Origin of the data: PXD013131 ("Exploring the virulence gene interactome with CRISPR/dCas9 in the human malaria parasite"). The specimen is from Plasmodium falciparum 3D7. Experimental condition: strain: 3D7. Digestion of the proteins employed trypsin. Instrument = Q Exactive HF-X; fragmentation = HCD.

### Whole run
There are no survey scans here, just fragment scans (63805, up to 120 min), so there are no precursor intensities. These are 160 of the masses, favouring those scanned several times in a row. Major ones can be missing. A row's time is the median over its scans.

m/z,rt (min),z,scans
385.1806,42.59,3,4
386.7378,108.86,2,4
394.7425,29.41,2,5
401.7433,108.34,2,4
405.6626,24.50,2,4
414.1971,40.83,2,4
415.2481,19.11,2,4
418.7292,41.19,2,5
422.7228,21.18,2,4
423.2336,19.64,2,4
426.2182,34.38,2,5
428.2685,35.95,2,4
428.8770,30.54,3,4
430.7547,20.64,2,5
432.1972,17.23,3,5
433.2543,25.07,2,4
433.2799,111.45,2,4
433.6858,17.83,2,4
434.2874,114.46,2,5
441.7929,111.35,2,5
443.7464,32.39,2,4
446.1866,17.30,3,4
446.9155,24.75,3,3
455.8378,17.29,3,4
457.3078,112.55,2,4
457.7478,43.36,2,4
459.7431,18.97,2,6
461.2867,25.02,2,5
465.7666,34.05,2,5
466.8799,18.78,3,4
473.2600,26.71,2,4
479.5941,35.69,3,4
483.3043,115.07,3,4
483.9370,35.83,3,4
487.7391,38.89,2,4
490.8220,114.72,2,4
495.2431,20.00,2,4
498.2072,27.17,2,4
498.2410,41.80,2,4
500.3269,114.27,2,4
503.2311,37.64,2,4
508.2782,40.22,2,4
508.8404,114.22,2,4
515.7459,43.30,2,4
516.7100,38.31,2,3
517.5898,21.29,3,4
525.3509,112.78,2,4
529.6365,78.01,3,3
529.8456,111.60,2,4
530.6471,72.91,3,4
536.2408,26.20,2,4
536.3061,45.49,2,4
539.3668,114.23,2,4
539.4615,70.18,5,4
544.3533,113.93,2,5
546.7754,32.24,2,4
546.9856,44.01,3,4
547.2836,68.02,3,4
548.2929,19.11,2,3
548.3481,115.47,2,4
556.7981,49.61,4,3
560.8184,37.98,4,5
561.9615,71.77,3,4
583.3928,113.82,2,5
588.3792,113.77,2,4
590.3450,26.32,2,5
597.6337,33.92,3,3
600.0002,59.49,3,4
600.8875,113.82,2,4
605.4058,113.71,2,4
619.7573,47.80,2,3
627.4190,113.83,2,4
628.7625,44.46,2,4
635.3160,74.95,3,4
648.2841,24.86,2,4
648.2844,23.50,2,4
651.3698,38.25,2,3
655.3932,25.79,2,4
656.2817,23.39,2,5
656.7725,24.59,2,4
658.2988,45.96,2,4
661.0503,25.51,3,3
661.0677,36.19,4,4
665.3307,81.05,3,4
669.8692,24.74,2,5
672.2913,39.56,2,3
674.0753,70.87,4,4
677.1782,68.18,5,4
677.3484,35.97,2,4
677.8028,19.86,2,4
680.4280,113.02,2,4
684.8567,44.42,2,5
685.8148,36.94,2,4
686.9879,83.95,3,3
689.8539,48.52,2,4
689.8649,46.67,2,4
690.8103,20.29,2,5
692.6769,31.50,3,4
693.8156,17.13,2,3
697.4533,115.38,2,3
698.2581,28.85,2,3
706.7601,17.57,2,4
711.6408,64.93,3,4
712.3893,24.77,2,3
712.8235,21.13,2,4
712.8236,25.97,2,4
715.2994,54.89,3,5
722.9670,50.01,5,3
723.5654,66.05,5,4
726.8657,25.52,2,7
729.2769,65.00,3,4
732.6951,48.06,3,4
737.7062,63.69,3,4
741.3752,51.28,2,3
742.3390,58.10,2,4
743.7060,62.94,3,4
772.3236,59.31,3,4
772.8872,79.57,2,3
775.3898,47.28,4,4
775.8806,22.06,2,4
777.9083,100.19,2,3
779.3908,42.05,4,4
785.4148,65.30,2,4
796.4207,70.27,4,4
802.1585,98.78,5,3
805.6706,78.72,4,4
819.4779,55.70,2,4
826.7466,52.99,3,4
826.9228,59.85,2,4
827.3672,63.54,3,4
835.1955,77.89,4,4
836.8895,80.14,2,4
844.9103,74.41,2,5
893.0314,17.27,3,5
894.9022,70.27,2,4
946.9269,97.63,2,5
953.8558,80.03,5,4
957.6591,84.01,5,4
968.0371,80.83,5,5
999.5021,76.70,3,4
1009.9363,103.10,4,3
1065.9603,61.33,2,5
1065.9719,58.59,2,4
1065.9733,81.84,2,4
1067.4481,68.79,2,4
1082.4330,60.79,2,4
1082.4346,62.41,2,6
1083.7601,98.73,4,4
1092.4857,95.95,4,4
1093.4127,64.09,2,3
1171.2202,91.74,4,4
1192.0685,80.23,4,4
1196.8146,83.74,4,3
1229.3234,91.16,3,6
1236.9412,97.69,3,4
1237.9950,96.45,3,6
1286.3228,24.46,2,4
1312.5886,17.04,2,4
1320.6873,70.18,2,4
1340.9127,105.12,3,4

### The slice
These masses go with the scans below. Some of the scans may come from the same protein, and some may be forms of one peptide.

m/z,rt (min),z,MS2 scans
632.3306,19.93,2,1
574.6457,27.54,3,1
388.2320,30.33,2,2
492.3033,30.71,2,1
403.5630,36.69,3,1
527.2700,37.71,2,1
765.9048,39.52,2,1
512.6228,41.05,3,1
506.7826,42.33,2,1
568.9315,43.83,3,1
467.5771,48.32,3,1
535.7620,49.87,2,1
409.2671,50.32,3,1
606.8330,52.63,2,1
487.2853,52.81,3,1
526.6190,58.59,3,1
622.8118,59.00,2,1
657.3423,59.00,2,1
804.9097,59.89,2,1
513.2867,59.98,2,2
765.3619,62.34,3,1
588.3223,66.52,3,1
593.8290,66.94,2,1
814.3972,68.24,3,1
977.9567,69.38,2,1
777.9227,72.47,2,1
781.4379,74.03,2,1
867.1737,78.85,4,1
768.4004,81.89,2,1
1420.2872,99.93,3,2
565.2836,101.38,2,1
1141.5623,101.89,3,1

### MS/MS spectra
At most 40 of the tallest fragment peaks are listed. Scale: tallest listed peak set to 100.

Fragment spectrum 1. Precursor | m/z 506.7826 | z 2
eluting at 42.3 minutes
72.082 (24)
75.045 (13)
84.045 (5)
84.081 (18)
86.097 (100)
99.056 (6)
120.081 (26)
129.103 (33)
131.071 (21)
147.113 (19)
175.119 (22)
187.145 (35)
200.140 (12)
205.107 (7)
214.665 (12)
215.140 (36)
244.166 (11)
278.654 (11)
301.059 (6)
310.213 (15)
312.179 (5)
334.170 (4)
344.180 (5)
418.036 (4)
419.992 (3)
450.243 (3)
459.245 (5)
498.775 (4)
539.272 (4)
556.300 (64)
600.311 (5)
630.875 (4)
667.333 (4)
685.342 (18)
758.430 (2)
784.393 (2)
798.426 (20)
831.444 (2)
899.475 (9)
Labelled peaks: 175.119 (y1 +R); 312.179 (y2 +H); 459.245 (y3 +F); 556.300 (y4 +P); 278.654 (y4²⁺); 685.342 (y5 +E); 798.426 (y6 +L); 899.475 (y7 +T); 450.243 (y7²⁺); 215.140 (b2 +LT); 539.272 (y4-NH3); 667.333 (y5-H2O); 334.170 (y5-H2O²⁺); 310.213 (b3-H2O); 187.145 (a2); 344.180 (int. TLE); 84.045 (immonium E-H2O); 86.097 (immonium L/I); 120.081 (immonium F)
Peptide matches:
  LTLEPFHR [near certain, 99%]
From: rRNA 2'-O-methyltransferase fibrillarin (PF3D7_1407100, Q8IM23)

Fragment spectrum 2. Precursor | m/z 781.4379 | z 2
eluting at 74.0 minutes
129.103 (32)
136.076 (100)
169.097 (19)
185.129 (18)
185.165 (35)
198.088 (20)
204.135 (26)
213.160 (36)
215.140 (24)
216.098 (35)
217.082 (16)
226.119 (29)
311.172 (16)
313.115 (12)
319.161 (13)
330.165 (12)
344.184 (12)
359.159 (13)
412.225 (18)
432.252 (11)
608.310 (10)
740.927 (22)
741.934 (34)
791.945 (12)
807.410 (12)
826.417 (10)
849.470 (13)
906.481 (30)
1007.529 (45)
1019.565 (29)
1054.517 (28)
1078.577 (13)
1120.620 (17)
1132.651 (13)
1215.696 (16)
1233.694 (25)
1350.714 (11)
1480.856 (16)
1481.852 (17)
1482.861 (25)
Labelled peaks: 906.481 (y8); 1019.565 (y9 +I); 1132.651 (y10 +L); 1233.694 (y11 +T); 216.098 (b2 +NT); 129.103 (y1-H2O); 1215.696 (y11-H2O); 198.088 (b2-H2O); 311.172 (b3-H2O); 412.225 (b4-H2O); 330.165 (int. ITD)
Peptide matches:
  NTITLITDTSILEK [very likely, 90%]
From: Citrate synthase (PF3D7_1022500, Q8I6U7)

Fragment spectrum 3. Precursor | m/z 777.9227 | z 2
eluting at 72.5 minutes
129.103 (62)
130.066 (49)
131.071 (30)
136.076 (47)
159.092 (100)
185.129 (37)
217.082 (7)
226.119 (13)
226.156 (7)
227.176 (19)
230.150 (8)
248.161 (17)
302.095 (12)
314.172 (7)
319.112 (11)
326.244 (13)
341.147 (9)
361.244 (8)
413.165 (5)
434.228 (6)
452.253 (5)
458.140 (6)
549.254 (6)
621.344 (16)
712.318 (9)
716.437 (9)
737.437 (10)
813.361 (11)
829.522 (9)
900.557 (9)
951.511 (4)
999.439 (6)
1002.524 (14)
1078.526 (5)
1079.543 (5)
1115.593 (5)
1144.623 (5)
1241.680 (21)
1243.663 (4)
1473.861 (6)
Labelled peaks: 248.161 (y2 +TK); 361.244 (y3 +L); 716.437 (y6 +NQL); 829.522 (y7 +L); 900.557 (y8 +A); 1144.623 (y10 +DE); 1241.680 (y11 +P); 621.344 (y11²⁺); 185.129 (b2 +IA); 314.172 (b3 +E); 129.103 (y1-H2O); 230.150 (y2-H2O); 413.165 (int. AEPD)
Peptide matches:
  IAEPDEALNQLLTK [near certain, 99%]
From: Transcription elongation factor SPT6, putative (PF3D7_1406200, Q8IM32)

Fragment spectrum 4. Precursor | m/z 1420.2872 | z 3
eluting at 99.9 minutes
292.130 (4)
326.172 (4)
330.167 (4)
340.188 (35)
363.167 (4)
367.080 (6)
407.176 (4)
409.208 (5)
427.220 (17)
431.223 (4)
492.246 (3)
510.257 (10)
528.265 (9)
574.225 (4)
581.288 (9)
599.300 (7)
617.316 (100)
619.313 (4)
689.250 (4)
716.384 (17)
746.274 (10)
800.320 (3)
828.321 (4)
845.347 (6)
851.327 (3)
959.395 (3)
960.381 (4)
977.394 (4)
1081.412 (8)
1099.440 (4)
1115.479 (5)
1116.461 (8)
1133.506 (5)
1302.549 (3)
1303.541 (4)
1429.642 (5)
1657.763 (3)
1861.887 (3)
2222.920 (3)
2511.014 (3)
Labelled peaks: nothing assigned
Peptide matches: unidentified

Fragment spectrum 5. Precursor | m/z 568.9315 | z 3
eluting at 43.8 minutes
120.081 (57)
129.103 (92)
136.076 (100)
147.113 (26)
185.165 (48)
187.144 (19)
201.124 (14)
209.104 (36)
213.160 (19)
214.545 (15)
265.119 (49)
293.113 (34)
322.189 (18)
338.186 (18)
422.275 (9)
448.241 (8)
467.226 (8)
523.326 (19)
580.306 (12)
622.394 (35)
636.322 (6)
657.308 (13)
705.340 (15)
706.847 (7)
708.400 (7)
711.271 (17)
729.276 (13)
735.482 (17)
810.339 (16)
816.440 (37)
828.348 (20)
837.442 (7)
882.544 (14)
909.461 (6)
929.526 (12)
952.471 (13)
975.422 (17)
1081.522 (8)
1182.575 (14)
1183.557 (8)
Labelled peaks: 338.186 (y2 +YR); 467.226 (y3 +E); 580.306 (y4 +I); 708.400 (y5 +K); 837.442 (y6 +E); 952.471 (y7 +D); 1081.522 (y8 +E); 1182.575 (y9 +T); 657.308 (y10²⁺ +M); 706.847 (y11²⁺ +V); 293.113 (b2 +YE); 265.119 (a2); 136.076 (immonium Y)
Peptide matches:
  YEVMTEDEKIEYR [near certain, 99%]
From: rRNA 2'-O-methyltransferase fibrillarin (PF3D7_1407100, Q8IM23)

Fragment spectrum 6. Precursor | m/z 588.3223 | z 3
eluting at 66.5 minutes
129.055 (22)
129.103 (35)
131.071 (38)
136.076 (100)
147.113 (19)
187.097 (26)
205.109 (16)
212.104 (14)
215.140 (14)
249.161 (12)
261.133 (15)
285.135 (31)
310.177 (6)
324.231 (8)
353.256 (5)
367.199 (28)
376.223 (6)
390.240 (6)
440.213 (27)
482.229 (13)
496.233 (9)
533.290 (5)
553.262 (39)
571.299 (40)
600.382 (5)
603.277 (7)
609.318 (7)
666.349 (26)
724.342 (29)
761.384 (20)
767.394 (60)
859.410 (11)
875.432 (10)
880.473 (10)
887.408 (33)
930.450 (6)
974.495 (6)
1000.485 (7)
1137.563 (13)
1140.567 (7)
Labelled peaks: 147.113 (y1 +K); 533.290 (y4 +EKE); 761.384 (y6 +PM); 875.432 (y7 +N); 974.495 (y8 +V); 1137.563 (y9 +Y); 129.103 (y1-H2O); 324.231 (int. PLL); 376.223 (int. IYV); 390.240 (int. LIY); 136.076 (immonium Y)
Peptide matches:
  MGPLLIYVNPMEKEK at M+1 [very likely, 90%]
From: Myosin E, putative (PF3D7_0613900, C6KSY1)

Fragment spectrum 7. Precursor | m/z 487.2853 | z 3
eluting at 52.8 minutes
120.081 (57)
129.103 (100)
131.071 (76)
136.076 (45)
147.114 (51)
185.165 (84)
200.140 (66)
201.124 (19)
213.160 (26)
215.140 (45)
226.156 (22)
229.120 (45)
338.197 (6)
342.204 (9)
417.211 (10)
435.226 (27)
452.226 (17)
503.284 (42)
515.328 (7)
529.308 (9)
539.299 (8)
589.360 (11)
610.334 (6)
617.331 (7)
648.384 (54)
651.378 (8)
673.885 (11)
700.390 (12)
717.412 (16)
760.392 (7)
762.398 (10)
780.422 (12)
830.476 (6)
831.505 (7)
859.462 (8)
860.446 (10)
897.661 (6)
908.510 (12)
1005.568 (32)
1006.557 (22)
Labelled peaks: 147.114 (y1 +K); 651.378 (y5); 780.422 (y6 +E); 908.510 (y7 +K); 1005.568 (y8 +P); 503.284 (y8²⁺); 673.885 (y11²⁺ +VEI); 213.160 (b2 +IV); 342.204 (b3 +E); 129.103 (y1-H2O); 762.398 (y6-H2O); 185.165 (a2); 617.331 (int. PKEVY); 136.076 (immonium Y)
Peptide matches:
  IVEIPKEVYLEK [near certain, 99%]
From: Inner membrane complex protein 1g, putative (PF3D7_0525800, Q8I3K7)

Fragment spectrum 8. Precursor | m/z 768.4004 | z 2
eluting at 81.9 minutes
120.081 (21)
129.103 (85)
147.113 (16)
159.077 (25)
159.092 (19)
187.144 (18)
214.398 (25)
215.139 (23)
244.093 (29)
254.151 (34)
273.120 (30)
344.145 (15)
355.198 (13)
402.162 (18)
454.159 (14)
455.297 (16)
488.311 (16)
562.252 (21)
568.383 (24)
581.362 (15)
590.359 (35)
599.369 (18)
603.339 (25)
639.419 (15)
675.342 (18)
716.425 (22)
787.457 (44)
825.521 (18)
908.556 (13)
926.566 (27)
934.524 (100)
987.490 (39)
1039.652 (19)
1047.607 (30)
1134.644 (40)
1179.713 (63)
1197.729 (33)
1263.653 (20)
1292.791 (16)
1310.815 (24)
Labelled peaks: 147.113 (y1 +K); 488.311 (y4 +DII); 603.339 (y5 +D); 716.425 (y6 +I); 787.457 (y7 +A); 934.524 (y8 +F); 1047.607 (y9 +I); 1134.644 (y10 +S); 159.077 (b2 +TG); 273.120 (b3 +N); 402.162 (b4 +E); 129.103 (y1-H2O); 344.145 (int. IDD); 120.081 (immonium F)
Peptide matches:
  TGNESIFAIDDIIK [near certain, 99%]
From: Rhoptry neck protein 5 (PF3D7_0817700, C0H4V4)

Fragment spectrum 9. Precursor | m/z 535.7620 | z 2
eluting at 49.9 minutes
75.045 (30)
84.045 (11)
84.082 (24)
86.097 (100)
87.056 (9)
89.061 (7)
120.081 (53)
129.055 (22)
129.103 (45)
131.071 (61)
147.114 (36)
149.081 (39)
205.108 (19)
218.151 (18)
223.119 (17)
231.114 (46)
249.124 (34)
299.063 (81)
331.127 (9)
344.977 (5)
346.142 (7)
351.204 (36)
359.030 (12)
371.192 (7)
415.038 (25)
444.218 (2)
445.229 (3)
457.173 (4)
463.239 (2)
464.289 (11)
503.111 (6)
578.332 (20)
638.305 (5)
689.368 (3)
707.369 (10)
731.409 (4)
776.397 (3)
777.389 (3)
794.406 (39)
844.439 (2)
Labelled peaks: 147.114 (y1 +K); 351.204 (y3 +GF); 464.289 (y4 +I); 578.332 (y5 +N); 707.369 (y6 +E); 794.406 (y7 +S); 129.103 (y1-H2O); 689.368 (y6-H2O); 776.397 (y7-H2O); 777.389 (y7-NH3); 346.142 (b3-H2O); 249.124 (a2); 331.127 (int. SEN); 84.045 (immonium E-H2O); 84.082 (immonium K-NH3); 86.097 (immonium L/I); 87.056 (immonium N); 120.081 (immonium F)
Peptide matches:
  EFSENIGFK [near certain, 98%]
From: Succinate--CoA ligase [ADP-forming] subunit beta, mitochondrial (PF3D7_1431600, Q8ILE9)

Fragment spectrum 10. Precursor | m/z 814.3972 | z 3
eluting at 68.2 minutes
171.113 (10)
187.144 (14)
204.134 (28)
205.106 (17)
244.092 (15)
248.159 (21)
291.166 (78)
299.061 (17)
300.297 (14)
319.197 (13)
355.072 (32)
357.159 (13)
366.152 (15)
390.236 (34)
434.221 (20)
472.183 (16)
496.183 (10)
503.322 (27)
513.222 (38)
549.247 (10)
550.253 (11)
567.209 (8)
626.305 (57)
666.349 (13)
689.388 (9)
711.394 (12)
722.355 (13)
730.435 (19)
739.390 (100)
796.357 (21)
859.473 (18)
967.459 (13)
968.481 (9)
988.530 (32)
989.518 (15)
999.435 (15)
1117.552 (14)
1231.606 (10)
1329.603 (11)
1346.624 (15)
Labelled peaks: 204.134 (y2 +GK); 291.166 (y3 +S); 390.236 (y4 +V); 503.322 (y5 +L); 730.435 (y7 +NI); 859.473 (y8 +E); 988.530 (y9 +E); 1117.552 (y10 +E); 1231.606 (y11 +N); 1346.624 (y12 +D); 366.152 (b3 +NNH); 513.222 (b4 +F); 626.305 (b5 +I); 739.390 (b6 +L); 1329.603 (y12-NH3); 722.355 (b6-NH3); 711.394 (a6); 244.092 (int. QD); 357.159 (int. PMQ); 472.183 (int. PMQD)
Peptide matches:
  NNHFILPMQDNEEENILVSGK [near certain, 99%]
From: Uncharacterized protein (PF3D7_1237200, Q8I551)

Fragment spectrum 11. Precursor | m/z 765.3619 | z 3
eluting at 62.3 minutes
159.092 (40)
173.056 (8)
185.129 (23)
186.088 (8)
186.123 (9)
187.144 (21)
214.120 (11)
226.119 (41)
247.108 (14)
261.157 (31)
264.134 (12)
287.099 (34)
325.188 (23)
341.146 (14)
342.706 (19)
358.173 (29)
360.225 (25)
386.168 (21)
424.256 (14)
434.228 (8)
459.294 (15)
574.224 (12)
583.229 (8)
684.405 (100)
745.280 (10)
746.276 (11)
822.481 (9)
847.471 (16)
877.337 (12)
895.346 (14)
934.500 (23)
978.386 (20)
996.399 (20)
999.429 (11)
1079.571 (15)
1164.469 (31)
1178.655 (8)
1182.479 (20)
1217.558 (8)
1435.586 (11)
Labelled peaks: 261.157 (y2 +NK); 360.225 (y3 +V); 459.294 (y4 +V); 684.405 (y6 +PQ); 342.706 (y6²⁺); 847.471 (y7 +Y); 934.500 (y8 +S); 173.056 (b2 +GD); 287.099 (b3 +N); 386.168 (b4 +V); 358.173 (a4); 325.188 (int. PQV); 424.256 (int. PQVV)
Peptide matches:
  GDNVFDGQINGNESYPQVVNK [very likely, 90%]
From: Inner membrane complex protein 1g, putative (PF3D7_0525800, Q8I3K7)

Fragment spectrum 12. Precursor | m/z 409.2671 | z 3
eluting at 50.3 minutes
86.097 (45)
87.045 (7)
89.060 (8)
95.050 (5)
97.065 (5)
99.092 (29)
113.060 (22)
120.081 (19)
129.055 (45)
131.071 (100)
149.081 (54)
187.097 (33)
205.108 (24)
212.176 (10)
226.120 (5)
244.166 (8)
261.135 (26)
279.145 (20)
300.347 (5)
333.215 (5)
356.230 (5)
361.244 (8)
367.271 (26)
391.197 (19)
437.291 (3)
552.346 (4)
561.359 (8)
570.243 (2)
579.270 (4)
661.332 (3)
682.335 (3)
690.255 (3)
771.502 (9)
Labelled peaks: 361.244 (y3 +TLK); 561.359 (y5 +SI); 771.502 (y7 +PL); 552.346 (b5); 333.215 (b6²⁺ +L); 437.291 (b4-H2O); 86.097 (immonium L/I)
Peptide matches:
  VNKIPLSITLK [very likely, 90%]
From: Nuclear protein localization protein 4, putative (PF3D7_0507700, Q8I426)

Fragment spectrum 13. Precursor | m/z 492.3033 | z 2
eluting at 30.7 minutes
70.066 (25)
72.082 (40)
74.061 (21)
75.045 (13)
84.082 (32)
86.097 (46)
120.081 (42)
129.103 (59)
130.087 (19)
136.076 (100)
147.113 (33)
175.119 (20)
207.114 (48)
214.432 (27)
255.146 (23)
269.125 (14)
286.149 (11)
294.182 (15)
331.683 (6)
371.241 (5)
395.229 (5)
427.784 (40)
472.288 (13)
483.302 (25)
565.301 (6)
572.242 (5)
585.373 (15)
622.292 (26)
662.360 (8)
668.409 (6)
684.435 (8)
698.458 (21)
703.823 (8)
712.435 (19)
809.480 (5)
Labelled peaks: 175.119 (y1 +R); 371.241 (y3 +VP); 472.288 (y4 +T); 585.373 (y5 +I); 698.458 (y6 +I); 427.784 (y7²⁺ +R); 286.149 (b2 +ER); 712.435 (b6); 255.146 (y2-NH3); 269.125 (b2-NH3); 483.302 (p-H2O²⁺); 70.066 (immonium P); 72.082 (immonium V); 74.061 (immonium T); 86.097 (immonium L/I)
Peptide matches:
  ERIITVPR [near certain, 99%]
From: Inner membrane complex protein 1g, putative (PF3D7_0525800, Q8I3K7)

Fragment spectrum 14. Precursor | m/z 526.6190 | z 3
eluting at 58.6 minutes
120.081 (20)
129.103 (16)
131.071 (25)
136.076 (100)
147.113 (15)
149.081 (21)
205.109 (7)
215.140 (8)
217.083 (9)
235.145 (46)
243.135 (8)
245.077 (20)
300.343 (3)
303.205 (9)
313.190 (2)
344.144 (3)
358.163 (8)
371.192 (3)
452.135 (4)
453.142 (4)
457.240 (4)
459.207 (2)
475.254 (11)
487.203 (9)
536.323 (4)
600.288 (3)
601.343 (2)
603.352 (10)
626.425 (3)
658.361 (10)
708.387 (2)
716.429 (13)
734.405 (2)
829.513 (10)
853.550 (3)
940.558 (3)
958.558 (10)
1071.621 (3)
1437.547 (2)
Labelled peaks: 147.113 (y1 +K); 303.205 (y3 +GV); 475.254 (y5 +GD); 603.352 (y6 +K); 716.429 (y7 +L); 829.513 (y8 +I); 958.558 (y9 +E); 1071.621 (y10 +L); 536.323 (y10²⁺); 658.361 (y12²⁺ +DE); 129.103 (y1-H2O); 457.240 (y5-H2O); 940.558 (y9-H2O); 235.145 (a2); 215.140 (int. EL-CO); 217.083 (int. DE-CO); 243.135 (int. EL); 245.077 (int. DE); 344.144 (int. VDE); 358.163 (int. DEL); 487.203 (int. DELE); 136.076 (immonium Y)
Peptide matches:
  YVDELEILKGDGVK [near certain, 99%]
From: Rhoptry neck protein 5 (PF3D7_0817700, C0H4V4)

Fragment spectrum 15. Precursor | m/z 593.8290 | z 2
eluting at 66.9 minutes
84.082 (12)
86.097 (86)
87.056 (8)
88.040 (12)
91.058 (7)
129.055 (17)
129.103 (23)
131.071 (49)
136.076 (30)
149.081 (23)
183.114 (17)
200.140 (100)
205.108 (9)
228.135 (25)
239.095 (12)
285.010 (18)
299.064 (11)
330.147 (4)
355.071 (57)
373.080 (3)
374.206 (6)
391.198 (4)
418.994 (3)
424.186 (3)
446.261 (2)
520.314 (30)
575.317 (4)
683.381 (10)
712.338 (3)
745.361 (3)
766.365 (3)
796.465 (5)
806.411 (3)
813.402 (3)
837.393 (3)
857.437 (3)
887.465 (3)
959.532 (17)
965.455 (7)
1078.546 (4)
Labelled peaks: 520.314 (y4); 683.381 (y5 +Y); 796.465 (y6 +L); 959.532 (y7 +Y); 228.135 (b2 +NI); 391.198 (b3 +Y); 129.103 (y1-H2O); 87.056 (a1); 200.140 (a2); 374.206 (int. LYP); 424.186 (int. YPY); 84.082 (immonium K-NH3); 86.097 (immonium L/I); 136.076 (immonium Y)
Peptide matches:
  NIYLYPYLK [likely, 75%]
From: Transcription elongation factor SPT6, putative (PF3D7_1406200, Q8IM32), if the peptide is right

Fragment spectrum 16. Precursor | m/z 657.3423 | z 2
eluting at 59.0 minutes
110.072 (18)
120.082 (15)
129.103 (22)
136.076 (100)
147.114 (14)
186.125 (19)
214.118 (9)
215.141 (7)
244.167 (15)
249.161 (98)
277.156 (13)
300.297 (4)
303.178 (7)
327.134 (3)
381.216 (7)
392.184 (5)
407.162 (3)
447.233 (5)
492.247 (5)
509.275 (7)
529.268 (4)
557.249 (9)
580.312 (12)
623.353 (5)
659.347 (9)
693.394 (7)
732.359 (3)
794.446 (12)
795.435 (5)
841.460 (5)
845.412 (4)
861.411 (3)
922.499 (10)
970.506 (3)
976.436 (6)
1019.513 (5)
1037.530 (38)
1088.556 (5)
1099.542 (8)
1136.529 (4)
Labelled peaks: 147.114 (y1 +K); 381.216 (y3 +FS); 509.275 (y4 +Q); 580.312 (y5 +A); 693.394 (y6 +L); 794.446 (y7 +T); 922.499 (y9 +GA); 1037.530 (y10 +D); 277.156 (b2 +YI); 392.184 (b3 +D); 129.103 (y1-H2O); 492.247 (y4-NH3); 1019.513 (y10-H2O); 249.161 (a2); 215.141 (int. TL); 120.082 (immonium F); 136.076 (immonium Y)
Peptide matches:
  YIDGATLAQFSK [near certain, 99%]
From: Dihydrolipoamide acetyltransferase component of pyruvate dehydrogenase complex (PF3D7_0303700, O97227)
Probably mixed in: NVEEAFLYTAR, 2+, precursor 656.83. Ions: 214.118 (b2); 623.353 (y5); 841.460 (y7); 970.506 (y8); 1099.542 (y9)

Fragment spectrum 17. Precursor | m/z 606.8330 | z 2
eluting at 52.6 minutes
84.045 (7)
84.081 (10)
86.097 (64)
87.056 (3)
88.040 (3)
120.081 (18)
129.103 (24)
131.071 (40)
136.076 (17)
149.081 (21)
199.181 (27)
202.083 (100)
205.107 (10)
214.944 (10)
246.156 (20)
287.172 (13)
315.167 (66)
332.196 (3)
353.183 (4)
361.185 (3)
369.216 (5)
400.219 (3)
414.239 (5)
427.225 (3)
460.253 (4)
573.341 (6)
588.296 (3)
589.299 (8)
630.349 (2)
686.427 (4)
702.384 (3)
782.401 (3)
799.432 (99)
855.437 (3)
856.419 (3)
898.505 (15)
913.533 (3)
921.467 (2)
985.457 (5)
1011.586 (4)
Labelled peaks: 246.156 (y2 +AR); 361.185 (y3 +D); 589.299 (y5 +VE); 702.384 (y6 +I); 799.432 (y7 +P); 400.219 (y7²⁺); 898.505 (y8 +V); 1011.586 (y9 +I); 202.083 (b2 +SN); 315.167 (b3 +I); 414.239 (b4 +V); 782.401 (y7-NH3); 287.172 (a3); 84.045 (immonium E-H2O); 86.097 (immonium L/I); 87.056 (immonium N); 88.040 (immonium D)
Peptide matches:
  SNIVPIVEDAR [near certain, 98%]
From: rRNA 2'-O-methyltransferase fibrillarin (PF3D7_1407100, Q8IM23)

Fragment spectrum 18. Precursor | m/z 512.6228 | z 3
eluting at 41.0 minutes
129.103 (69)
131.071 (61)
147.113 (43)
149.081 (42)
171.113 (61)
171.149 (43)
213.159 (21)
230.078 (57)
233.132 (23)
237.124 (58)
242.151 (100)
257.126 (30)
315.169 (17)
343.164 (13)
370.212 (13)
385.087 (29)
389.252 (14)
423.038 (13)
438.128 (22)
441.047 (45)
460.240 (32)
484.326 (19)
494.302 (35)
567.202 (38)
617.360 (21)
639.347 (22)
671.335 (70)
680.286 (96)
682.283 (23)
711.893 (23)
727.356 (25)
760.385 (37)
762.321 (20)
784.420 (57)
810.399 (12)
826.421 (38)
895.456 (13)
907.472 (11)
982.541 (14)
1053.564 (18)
Labelled peaks: 147.113 (y1 +K); 1053.564 (y10); 711.893 (y13²⁺ +QQI); 242.151 (b2 +IQ); 370.212 (b3 +Q); 129.103 (y1-H2O); 826.421 (y8-NH3); 639.347 (y12-NH3²⁺)
Peptide matches:
  IQQILPQNGDKPGK [likely, 65%]
From: Erythrocyte membrane protein 1, PfEMP1 (PF3D7_0421300, Q8IFQ2), if the peptide is right

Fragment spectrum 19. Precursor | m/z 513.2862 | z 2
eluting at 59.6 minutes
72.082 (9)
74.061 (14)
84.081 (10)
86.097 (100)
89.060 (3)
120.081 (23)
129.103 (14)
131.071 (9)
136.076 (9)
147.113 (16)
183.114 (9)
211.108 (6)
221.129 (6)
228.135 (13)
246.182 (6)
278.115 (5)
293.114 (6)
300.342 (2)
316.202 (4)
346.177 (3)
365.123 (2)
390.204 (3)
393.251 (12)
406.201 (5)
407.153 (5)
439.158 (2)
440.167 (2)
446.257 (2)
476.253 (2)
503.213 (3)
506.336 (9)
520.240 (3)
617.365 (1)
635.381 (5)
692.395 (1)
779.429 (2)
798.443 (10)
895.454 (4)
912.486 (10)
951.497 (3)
Labelled peaks: 147.113 (y1 +K); 246.182 (y2 +V); 393.251 (y3 +F); 506.336 (y4 +I); 635.381 (y5 +E); 798.443 (y6 +Y); 912.486 (y7 +N); 228.135 (b2 +IN); 520.240 (b4 +YE); 129.103 (y1-H2O); 617.365 (y5-H2O); 895.454 (y7-NH3); 211.108 (b2-NH3); 503.213 (b4-NH3); 278.115 (int. NY); 293.114 (int. YE); 390.204 (int. EIF); 406.201 (int. YEI); 72.082 (immonium V); 84.081 (immonium K-NH3); 86.097 (immonium L/I); 120.081 (immonium F); 136.076 (immonium Y)
Peptide matches:
  INYEIFVK [near certain, 99%]
From: Rhoptry neck protein 5 (PF3D7_0817700, C0H4V4)

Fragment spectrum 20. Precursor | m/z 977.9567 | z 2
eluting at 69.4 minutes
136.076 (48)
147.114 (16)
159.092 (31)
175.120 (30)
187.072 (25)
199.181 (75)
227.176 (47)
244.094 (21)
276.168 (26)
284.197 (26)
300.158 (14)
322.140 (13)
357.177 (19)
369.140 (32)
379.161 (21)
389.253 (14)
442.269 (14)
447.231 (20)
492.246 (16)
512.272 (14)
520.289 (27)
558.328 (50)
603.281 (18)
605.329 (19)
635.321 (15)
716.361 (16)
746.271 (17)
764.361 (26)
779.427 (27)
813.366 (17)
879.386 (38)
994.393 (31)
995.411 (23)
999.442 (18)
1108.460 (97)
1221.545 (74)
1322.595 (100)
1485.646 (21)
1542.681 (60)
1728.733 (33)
Labelled peaks: 175.120 (y1 +R); 276.168 (y2 +T); 389.253 (y3 +I); 520.289 (y4 +M); 635.321 (y5 +D); 764.361 (y6 +E); 879.386 (y7 +D); 1108.460 (y9 +ND); 1221.545 (y10 +L); 1322.595 (y11 +T); 1485.646 (y12 +Y); 1542.681 (y13 +G); 1728.733 (y15 +GE); 227.176 (b2 +IL); 284.197 (b3 +G); 716.361 (b7-H2O); 199.181 (a2); 187.072 (int. GE); 244.094 (int. GEG); 300.158 (int. LGE); 322.140 (int. GYT); 357.177 (int. LGEG); 492.246 (int. YTLN); 136.076 (immonium Y)
Peptide matches:
  ILGEGYTLNDDEDMITR [near certain, 99%]
From: U5 small nuclear ribonucleoprotein component, putative (PF3D7_1003800, Q8IJZ9)

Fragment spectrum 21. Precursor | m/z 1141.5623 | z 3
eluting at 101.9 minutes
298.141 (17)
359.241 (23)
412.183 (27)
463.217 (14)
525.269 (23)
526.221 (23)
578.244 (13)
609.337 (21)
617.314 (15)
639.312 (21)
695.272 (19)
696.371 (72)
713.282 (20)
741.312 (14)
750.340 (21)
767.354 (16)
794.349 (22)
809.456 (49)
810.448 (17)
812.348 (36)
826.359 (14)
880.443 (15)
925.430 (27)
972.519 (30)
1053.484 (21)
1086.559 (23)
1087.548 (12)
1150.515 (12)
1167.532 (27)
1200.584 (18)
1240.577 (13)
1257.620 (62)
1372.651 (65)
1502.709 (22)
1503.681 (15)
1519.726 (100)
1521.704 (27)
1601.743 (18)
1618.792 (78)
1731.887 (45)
Labelled peaks: 359.241 (y3 +ALR); 609.337 (y5 +SY); 696.371 (y6 +S); 809.456 (y7 +I); 972.519 (y8 +Y); 1086.559 (y9 +N); 1200.584 (y10 +N); 1257.620 (y11 +G); 1372.651 (y12 +D); 1519.726 (y13 +F); 1618.792 (y14 +V); 1731.887 (y15 +I); 463.217 (b4); 578.244 (b5 +D); 741.312 (b6 +Y); 812.348 (b7 +A); 925.430 (b8 +I); 1053.484 (b9 +Q); 1167.532 (b10 +N); 1240.577 (y11-NH3); 1502.709 (y13-NH3); 1601.743 (y14-NH3); 298.141 (b3-H2O); 794.349 (b7-H2O); 1150.515 (b10-NH3); 412.183 (int. NPEA); 525.269 (int. PEANI)
Peptide matches:
  VSEFDYAIQNPEANIIVFDGNNYISSYALR [very likely, 90%]
From: Rhoptry neck protein 5 (PF3D7_0817700, C0H4V4)

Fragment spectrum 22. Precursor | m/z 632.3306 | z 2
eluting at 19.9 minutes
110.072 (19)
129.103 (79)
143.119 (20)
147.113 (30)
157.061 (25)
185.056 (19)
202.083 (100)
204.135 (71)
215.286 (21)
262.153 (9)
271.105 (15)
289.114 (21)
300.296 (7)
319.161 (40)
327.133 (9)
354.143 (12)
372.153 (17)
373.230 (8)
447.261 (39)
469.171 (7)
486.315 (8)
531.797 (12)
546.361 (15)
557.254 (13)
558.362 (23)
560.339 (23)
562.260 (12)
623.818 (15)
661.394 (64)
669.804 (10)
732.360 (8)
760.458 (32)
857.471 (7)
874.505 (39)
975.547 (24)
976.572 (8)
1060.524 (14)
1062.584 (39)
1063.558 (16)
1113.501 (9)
Labelled peaks: 147.113 (y1 +K); 204.135 (y2 +G); 319.161 (y3 +D); 447.261 (y4 +K); 560.339 (y5 +L); 661.394 (y6 +T); 760.458 (y7 +V); 874.505 (y8 +N); 975.547 (y9 +T); 1062.584 (y10 +S); 531.797 (y10²⁺); 202.083 (b2 +SN); 289.114 (b3 +S); 1060.524 (b10); 129.103 (y1-H2O); 857.471 (y8-NH3); 185.056 (b2-NH3); 271.105 (b3-H2O); 372.153 (b4-H2O); 623.818 (p-NH3²⁺)
Peptide matches:
  SNSTNVTLKDGK [near certain, 99%]
From: 60S ribosomal protein L28 (PF3D7_1142500, Q8IHU0)

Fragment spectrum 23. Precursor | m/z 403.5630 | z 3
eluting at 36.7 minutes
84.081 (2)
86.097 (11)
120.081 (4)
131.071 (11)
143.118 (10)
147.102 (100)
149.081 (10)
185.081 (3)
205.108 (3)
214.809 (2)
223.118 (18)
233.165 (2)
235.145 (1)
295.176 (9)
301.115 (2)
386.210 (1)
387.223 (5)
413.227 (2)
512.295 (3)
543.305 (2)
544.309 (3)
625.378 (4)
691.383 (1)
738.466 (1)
Labelled peaks: 413.227 (y3 +HTR); 512.295 (y4 +V); 625.378 (y5 +I); 738.466 (y6 +I); 143.118 (a2); 86.097 (immonium L/I)
Peptide matches:
  GIGNEIIVHTR [very likely, 90%]
From: Rhoptry neck protein 5 (PF3D7_0817700, C0H4V4)

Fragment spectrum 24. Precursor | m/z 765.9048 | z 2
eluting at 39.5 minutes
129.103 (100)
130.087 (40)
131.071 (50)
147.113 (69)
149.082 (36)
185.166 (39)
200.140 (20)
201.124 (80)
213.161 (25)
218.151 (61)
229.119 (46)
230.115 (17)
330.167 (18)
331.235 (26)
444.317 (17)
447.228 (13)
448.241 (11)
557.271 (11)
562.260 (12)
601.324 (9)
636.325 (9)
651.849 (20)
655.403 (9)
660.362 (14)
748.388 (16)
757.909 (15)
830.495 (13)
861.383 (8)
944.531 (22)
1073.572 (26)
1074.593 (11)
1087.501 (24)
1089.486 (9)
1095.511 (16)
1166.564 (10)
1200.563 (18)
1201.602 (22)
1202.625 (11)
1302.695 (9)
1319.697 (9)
Labelled peaks: 147.113 (y1 +K); 218.151 (y2 +A); 331.235 (y3 +L); 444.317 (y4 +L); 830.495 (y7 +KEE); 944.531 (y8 +N); 1073.572 (y9 +E); 601.324 (y10²⁺ +Q); 1302.695 (y11 +T); 651.849 (y11²⁺); 229.119 (b2 +DL); 330.167 (b3 +T); 1087.501 (b9); 1200.563 (b10 +L); 129.103 (y1-H2O); 130.087 (y1-NH3); 200.140 (y2-H2O); 201.124 (a2); 230.115 (int. TQ)
Peptide matches:
  DLTQENKEELLAK [near certain, 99%]
From: Succinate--CoA ligase [ADP-forming] subunit beta, mitochondrial (PF3D7_1431600, Q8ILE9)

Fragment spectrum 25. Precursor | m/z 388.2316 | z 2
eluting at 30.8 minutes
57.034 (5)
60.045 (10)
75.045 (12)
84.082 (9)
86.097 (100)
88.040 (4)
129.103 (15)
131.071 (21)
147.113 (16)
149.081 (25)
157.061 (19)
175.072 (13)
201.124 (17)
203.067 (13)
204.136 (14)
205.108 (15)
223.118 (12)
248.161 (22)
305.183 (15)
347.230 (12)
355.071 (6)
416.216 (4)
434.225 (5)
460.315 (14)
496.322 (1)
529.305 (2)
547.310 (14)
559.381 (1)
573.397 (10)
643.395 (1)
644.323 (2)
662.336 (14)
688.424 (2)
Labelled peaks: 147.113 (y1 +K); 248.161 (y2 +T); 347.230 (y3 +V); 460.315 (y4 +L); 573.397 (y5 +I); 688.424 (y6 +D); 203.067 (b2 +SD); 129.103 (y1-H2O); 60.045 (a1); 175.072 (a2); 201.124 (int. VT); 84.082 (immonium K-NH3); 86.097 (immonium L/I); 88.040 (immonium D)
Peptide matches:
  SDILVTK [near certain, 99%]
From: rRNA 2'-O-methyltransferase fibrillarin (PF3D7_1407100, Q8IM23)

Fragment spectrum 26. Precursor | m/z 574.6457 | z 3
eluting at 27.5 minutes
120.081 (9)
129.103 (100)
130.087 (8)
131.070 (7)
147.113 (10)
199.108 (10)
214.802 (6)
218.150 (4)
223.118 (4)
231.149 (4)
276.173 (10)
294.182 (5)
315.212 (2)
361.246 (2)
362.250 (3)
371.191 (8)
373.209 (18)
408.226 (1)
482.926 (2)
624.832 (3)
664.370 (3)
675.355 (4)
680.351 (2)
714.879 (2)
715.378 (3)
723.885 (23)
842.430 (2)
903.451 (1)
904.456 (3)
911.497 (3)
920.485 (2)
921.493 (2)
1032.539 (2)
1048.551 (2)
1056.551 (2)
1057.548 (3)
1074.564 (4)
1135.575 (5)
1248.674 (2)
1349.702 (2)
Labelled peaks: 147.113 (y1 +K); 373.209 (y3 +PE); 664.370 (y5 +KY); 920.485 (y7 +QQ); 1048.551 (y8 +Q); 1135.575 (y9 +S); 1248.674 (y10 +L); 624.832 (y10²⁺); 482.926 (y12³⁺ +PT); 276.173 (b2 +FK); 294.182 (b5²⁺ +PTL); 1349.702 (b11); 675.355 (b11²⁺); 723.885 (b12²⁺ +P); 129.103 (y1-H2O); 130.087 (y1-NH3); 903.451 (y7-NH3); 714.879 (b12-H2O²⁺); 715.378 (b12-NH3²⁺); 120.081 (immonium F); 921.493 (y7 iso1)
Peptide matches:
  FKPTLSQQQKYPEK [near certain, 99%]
From: Inter-alpha-trypsin inhibitor heavy chain H4 (ITIH4, Q3T052, Bos taurus), a common contaminant

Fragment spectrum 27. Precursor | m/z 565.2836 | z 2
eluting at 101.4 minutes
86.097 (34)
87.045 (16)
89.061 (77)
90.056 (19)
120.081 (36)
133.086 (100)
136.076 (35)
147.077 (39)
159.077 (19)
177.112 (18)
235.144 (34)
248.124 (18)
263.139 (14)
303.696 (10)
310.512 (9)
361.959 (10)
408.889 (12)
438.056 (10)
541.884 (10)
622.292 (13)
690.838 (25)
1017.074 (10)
Labelled peaks: 90.056 (y1 +A); 147.077 (y2 +G); 248.124 (y3 +T); 263.139 (b2 +YV); 622.292 (b5 +MDI); 235.144 (a2); 159.077 (int. TG); 86.097 (immonium L/I); 120.081 (immonium F); 136.076 (immonium Y)
Peptide matches:
  YVMDILFTGA [very likely, 90%]
From: Bifunctional farnesyl/geranylgeranyl diphosphate synthase (PF3D7_1128400, Q8II79)

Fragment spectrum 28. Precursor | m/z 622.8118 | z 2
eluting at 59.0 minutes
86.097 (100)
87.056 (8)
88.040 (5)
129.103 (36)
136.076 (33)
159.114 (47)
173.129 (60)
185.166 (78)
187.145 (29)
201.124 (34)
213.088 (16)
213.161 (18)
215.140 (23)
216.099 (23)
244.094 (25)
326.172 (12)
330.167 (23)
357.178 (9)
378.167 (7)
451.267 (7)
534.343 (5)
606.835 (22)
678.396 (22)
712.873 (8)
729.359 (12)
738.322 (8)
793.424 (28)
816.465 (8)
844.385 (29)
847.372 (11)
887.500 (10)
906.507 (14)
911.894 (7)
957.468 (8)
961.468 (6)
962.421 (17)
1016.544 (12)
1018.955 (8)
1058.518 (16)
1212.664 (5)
Labelled peaks: 451.267 (y3 +LYR); 729.359 (y5 +YD); 844.385 (y6 +D); 957.468 (y7 +I); 1058.518 (y8 +T); 159.114 (a2); 330.167 (int. TID); 86.097 (immonium L/I); 88.040 (immonium D); 136.076 (immonium Y)
Peptide matches:
  SVTIDYDLYR [near certain, 99%]
From: Uncharacterized protein (PF3D7_1445700, Q8IL16)
Probably mixed in: YPEKQDTVIDGSFIVR, 3+, precursor 622.99. Ions: 534.343 (y4); 678.396 (y6); 793.424 (y7); 906.507 (y8); 961.468 (b8)

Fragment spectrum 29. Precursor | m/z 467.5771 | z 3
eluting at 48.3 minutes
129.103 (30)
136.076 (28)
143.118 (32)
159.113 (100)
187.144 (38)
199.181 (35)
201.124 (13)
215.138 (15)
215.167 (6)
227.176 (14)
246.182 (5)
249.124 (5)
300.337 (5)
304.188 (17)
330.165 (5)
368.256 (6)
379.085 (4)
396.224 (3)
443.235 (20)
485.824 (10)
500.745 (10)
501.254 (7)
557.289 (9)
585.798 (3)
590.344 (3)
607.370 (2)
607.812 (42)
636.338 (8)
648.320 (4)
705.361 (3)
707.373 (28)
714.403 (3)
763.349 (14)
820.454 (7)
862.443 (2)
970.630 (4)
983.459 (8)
Labelled peaks: 607.370 (y4); 304.188 (y4²⁺); 443.235 (y6²⁺ +YD); 500.745 (y7²⁺ +D); 557.289 (y8²⁺ +I); 607.812 (y9²⁺ +T); 590.344 (y4-NH3); 983.459 (y7-NH3); 159.113 (a2); 187.144 (int. TI-CO); 201.124 (int. VT); 215.138 (int. TI); 330.165 (int. TID); 136.076 (immonium Y)
Peptide matches:
  SVTIDYDLYRR [near certain, 99%]
From: Uncharacterized protein (PF3D7_1445700, Q8IL16)

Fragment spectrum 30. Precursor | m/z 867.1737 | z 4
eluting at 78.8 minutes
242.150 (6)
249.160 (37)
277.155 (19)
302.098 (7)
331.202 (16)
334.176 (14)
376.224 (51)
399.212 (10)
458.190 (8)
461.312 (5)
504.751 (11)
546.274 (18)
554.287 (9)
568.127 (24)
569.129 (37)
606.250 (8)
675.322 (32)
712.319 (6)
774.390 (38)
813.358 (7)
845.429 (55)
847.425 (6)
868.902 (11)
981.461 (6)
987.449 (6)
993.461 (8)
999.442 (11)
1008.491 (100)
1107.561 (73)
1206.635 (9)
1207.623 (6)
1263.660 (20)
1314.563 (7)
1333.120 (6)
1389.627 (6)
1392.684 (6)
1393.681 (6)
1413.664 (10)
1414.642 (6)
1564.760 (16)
Labelled peaks: 399.212 (y3 +SHR); 546.274 (y4 +F); 675.322 (y5 +E); 774.390 (y6 +V); 845.429 (y7 +A); 1008.491 (y8 +Y); 504.751 (y8²⁺); 1107.561 (y9 +V); 554.287 (y9²⁺); 1206.635 (y10 +V); 1263.660 (y11 +G); 1392.684 (y12 +E); 1564.760 (y14 +GD); 1389.627 (y26²⁺); 376.224 (b3 +VLY); 242.150 (int. LGA); 249.160 (int. LY-CO); 277.155 (int. LY); 302.098 (int. GDE); 334.176 (int. YLG); 1393.681 (y12 iso1)
Peptide matches:
  VLYLGAANGTSVSHVSDMVGDEGVVYAVEFSHR [very likely, 90%]
From: rRNA 2'-O-methyltransferase fibrillarin (PF3D7_1407100, Q8IM23)

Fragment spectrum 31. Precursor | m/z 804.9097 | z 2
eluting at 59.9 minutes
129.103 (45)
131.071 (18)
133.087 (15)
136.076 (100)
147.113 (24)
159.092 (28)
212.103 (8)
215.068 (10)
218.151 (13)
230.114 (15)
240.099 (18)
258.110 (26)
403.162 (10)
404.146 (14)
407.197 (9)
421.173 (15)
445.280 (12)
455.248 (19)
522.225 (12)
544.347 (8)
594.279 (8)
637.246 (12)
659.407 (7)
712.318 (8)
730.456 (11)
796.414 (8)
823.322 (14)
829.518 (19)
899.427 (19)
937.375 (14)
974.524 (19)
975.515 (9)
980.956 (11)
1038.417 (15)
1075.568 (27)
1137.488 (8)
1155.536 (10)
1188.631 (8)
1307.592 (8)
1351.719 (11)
Labelled peaks: 147.113 (y1 +K); 218.151 (y2 +A); 445.280 (y4 +NI); 544.347 (y5 +V); 974.524 (y9); 1075.568 (y10 +T); 1351.719 (y12 +YL); 258.110 (b2 +QE); 421.173 (b3 +Y); 129.103 (y1-H2O); 240.099 (b2-H2O); 403.162 (b3-H2O); 404.146 (b3-NH3); 230.114 (a2); 136.076 (immonium Y)
Peptide matches:
  QEYLTSDEVVNIAK [near certain, 99%]
From: Nuclear protein localization protein 4, putative (PF3D7_0507700, Q8I426)

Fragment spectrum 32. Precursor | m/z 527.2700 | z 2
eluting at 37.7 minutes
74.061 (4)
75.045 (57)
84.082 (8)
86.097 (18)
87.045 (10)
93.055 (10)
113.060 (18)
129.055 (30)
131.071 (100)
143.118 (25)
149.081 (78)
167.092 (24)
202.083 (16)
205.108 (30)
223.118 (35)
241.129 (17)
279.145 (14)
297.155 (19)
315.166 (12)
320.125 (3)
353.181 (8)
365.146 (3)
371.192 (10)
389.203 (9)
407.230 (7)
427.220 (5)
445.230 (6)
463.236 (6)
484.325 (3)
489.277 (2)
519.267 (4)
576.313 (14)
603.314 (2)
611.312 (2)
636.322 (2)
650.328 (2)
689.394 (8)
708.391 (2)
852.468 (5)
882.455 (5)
Labelled peaks: 489.277 (y4); 576.313 (y5 +S); 689.394 (y6 +L); 852.468 (y7 +Y); 202.083 (b2 +SN); 365.146 (b3 +Y); 86.097 (immonium L/I)
Peptide matches:
  SNYLSNISR [very likely, 90%]
From: U5 small nuclear ribonucleoprotein component, putative (PF3D7_1003800, Q8IJZ9)

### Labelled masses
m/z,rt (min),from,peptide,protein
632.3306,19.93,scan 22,SNSTNVTLKDGK,60S ribosomal protein L28 (Q8IHU0)
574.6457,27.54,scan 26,FKPTLSQQQKYPEK,"ITIH4 of Bos taurus, a contaminant"
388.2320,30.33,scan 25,SDILVTK,rRNA 2'-O-methyltransferase fibrillarin (Q8IM23)
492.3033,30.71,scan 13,ERIITVPR,"Inner membrane complex protein 1g, putative (Q8I3K7)"
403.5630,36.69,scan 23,GIGNEIIVHTR,Rhoptry neck protein 5 (C0H4V4)
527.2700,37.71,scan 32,SNYLSNISR,"U5 small nuclear ribonucleoprotein component, putative (Q8IJZ9)"
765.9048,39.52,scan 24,DLTQENKEELLAK,"Succinate--CoA ligase [ADP-forming] subunit beta, mitochondrial (Q8ILE9)"
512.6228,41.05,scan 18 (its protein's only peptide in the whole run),IQQILPQNGDKPGK (uncertain),"Erythrocyte membrane protein 1, PfEMP1 (Q8IFQ2), if the peptide is right (rests on one peptide)"
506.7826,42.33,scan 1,LTLEPFHR,rRNA 2'-O-methyltransferase fibrillarin (Q8IM23)
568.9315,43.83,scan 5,YEVMTEDEKIEYR,rRNA 2'-O-methyltransferase fibrillarin (Q8IM23)
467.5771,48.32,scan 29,SVTIDYDLYRR,Uncharacterized protein (Q8IL16)
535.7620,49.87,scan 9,EFSENIGFK,"Succinate--CoA ligase [ADP-forming] subunit beta, mitochondrial (Q8ILE9)"
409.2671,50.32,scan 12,VNKIPLSITLK,"Nuclear protein localization protein 4, putative (Q8I426)"
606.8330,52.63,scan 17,SNIVPIVEDAR,rRNA 2'-O-methyltransferase fibrillarin (Q8IM23)
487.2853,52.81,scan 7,IVEIPKEVYLEK,"Inner membrane complex protein 1g, putative (Q8I3K7)"
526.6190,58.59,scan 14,YVDELEILKGDGVK,Rhoptry neck protein 5 (C0H4V4)
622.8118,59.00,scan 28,SVTIDYDLYR,Uncharacterized protein (Q8IL16)
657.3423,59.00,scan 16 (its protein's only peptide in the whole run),YIDGATLAQFSK,Dihydrolipoamide acetyltransferase component of pyruvate dehydrogenase complex (O97227) (rests on one peptide)
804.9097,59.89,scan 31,QEYLTSDEVVNIAK,"Nuclear protein localization protein 4, putative (Q8I426)"
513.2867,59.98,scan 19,INYEIFVK,Rhoptry neck protein 5 (C0H4V4)
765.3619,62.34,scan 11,GDNVFDGQINGNESYPQVVNK,"Inner membrane complex protein 1g, putative (Q8I3K7)"
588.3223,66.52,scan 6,MGPLLIYVNPMEKEK at M+1,"Myosin E, putative (C6KSY1)"
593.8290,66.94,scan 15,NIYLYPYLK (uncertain),"Transcription elongation factor SPT6, putative (Q8IM32), if the peptide is right"
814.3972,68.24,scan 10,NNHFILPMQDNEEENILVSGK,Uncharacterized protein (Q8I551)
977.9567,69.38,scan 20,ILGEGYTLNDDEDMITR,"U5 small nuclear ribonucleoprotein component, putative (Q8IJZ9)"
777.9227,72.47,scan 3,IAEPDEALNQLLTK,"Transcription elongation factor SPT6, putative (Q8IM32)"
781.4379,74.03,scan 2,NTITLITDTSILEK,Citrate synthase (Q8I6U7)
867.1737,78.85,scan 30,VLYLGAANGTSVSHVSDMVGDEGVVYAVEFSHR,rRNA 2'-O-methyltransferase fibrillarin (Q8IM23)
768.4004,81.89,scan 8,TGNESIFAIDDIIK,Rhoptry neck protein 5 (C0H4V4)
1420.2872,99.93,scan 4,no label,-
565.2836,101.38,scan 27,YVMDILFTGA,Bifunctional farnesyl/geranylgeranyl diphosphate synthase (Q8II79)
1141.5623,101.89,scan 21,VSEFDYAIQNPEANIIVFDGNNYISSYALR,Rhoptry neck protein 5 (C0H4V4)

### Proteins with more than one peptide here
- Scans 1, 5, 17, 25 and 30: 5 peptides of rRNA 2'-O-methyltransferase fibrillarin (PF3D7_1407100, Q8IM23). These scans cover residues 107-113, 127-139, 167-199, 212-222 and 301-308 of its 318 residues.
- Scans 7, 11 and 13: 3 peptides of Inner membrane complex protein 1g, putative (PF3D7_0525800, Q8I3K7). These scans cover residues 13-33, 48-59 and 130-137 of its 300 residues.
- Scans 8, 14, 19, 21 and 23: 5 peptides of Rhoptry neck protein 5 (PF3D7_0817700, C0H4V4). These scans cover residues 464-477, 796-803, 968-981, 1004-1033 and 1144-1154 of its 1156 residues.
- Scans 9 and 24: 2 peptides of Succinate--CoA ligase [ADP-forming] subunit beta, mitochondrial (PF3D7_1431600, Q8ILE9). These scans cover residues 223-231 and 295-307 of its 462 residues.
- Scans 12 and 31: 2 peptides of Nuclear protein localization protein 4, putative (PF3D7_0507700, Q8I426). These scans cover residues 211-221 and 326-339 of its 531 residues.
- Scans 20 and 32: 2 peptides of U5 small nuclear ribonucleoprotein component, putative (PF3D7_1003800, Q8IJZ9). These scans cover residues 224-232 and 640-656 of its 1235 residues.
- Scans 28 and 29: 2 peptides of Uncharacterized protein (PF3D7_1445700, Q8IL16). These scans cover residues 213-223 of its 351 residues.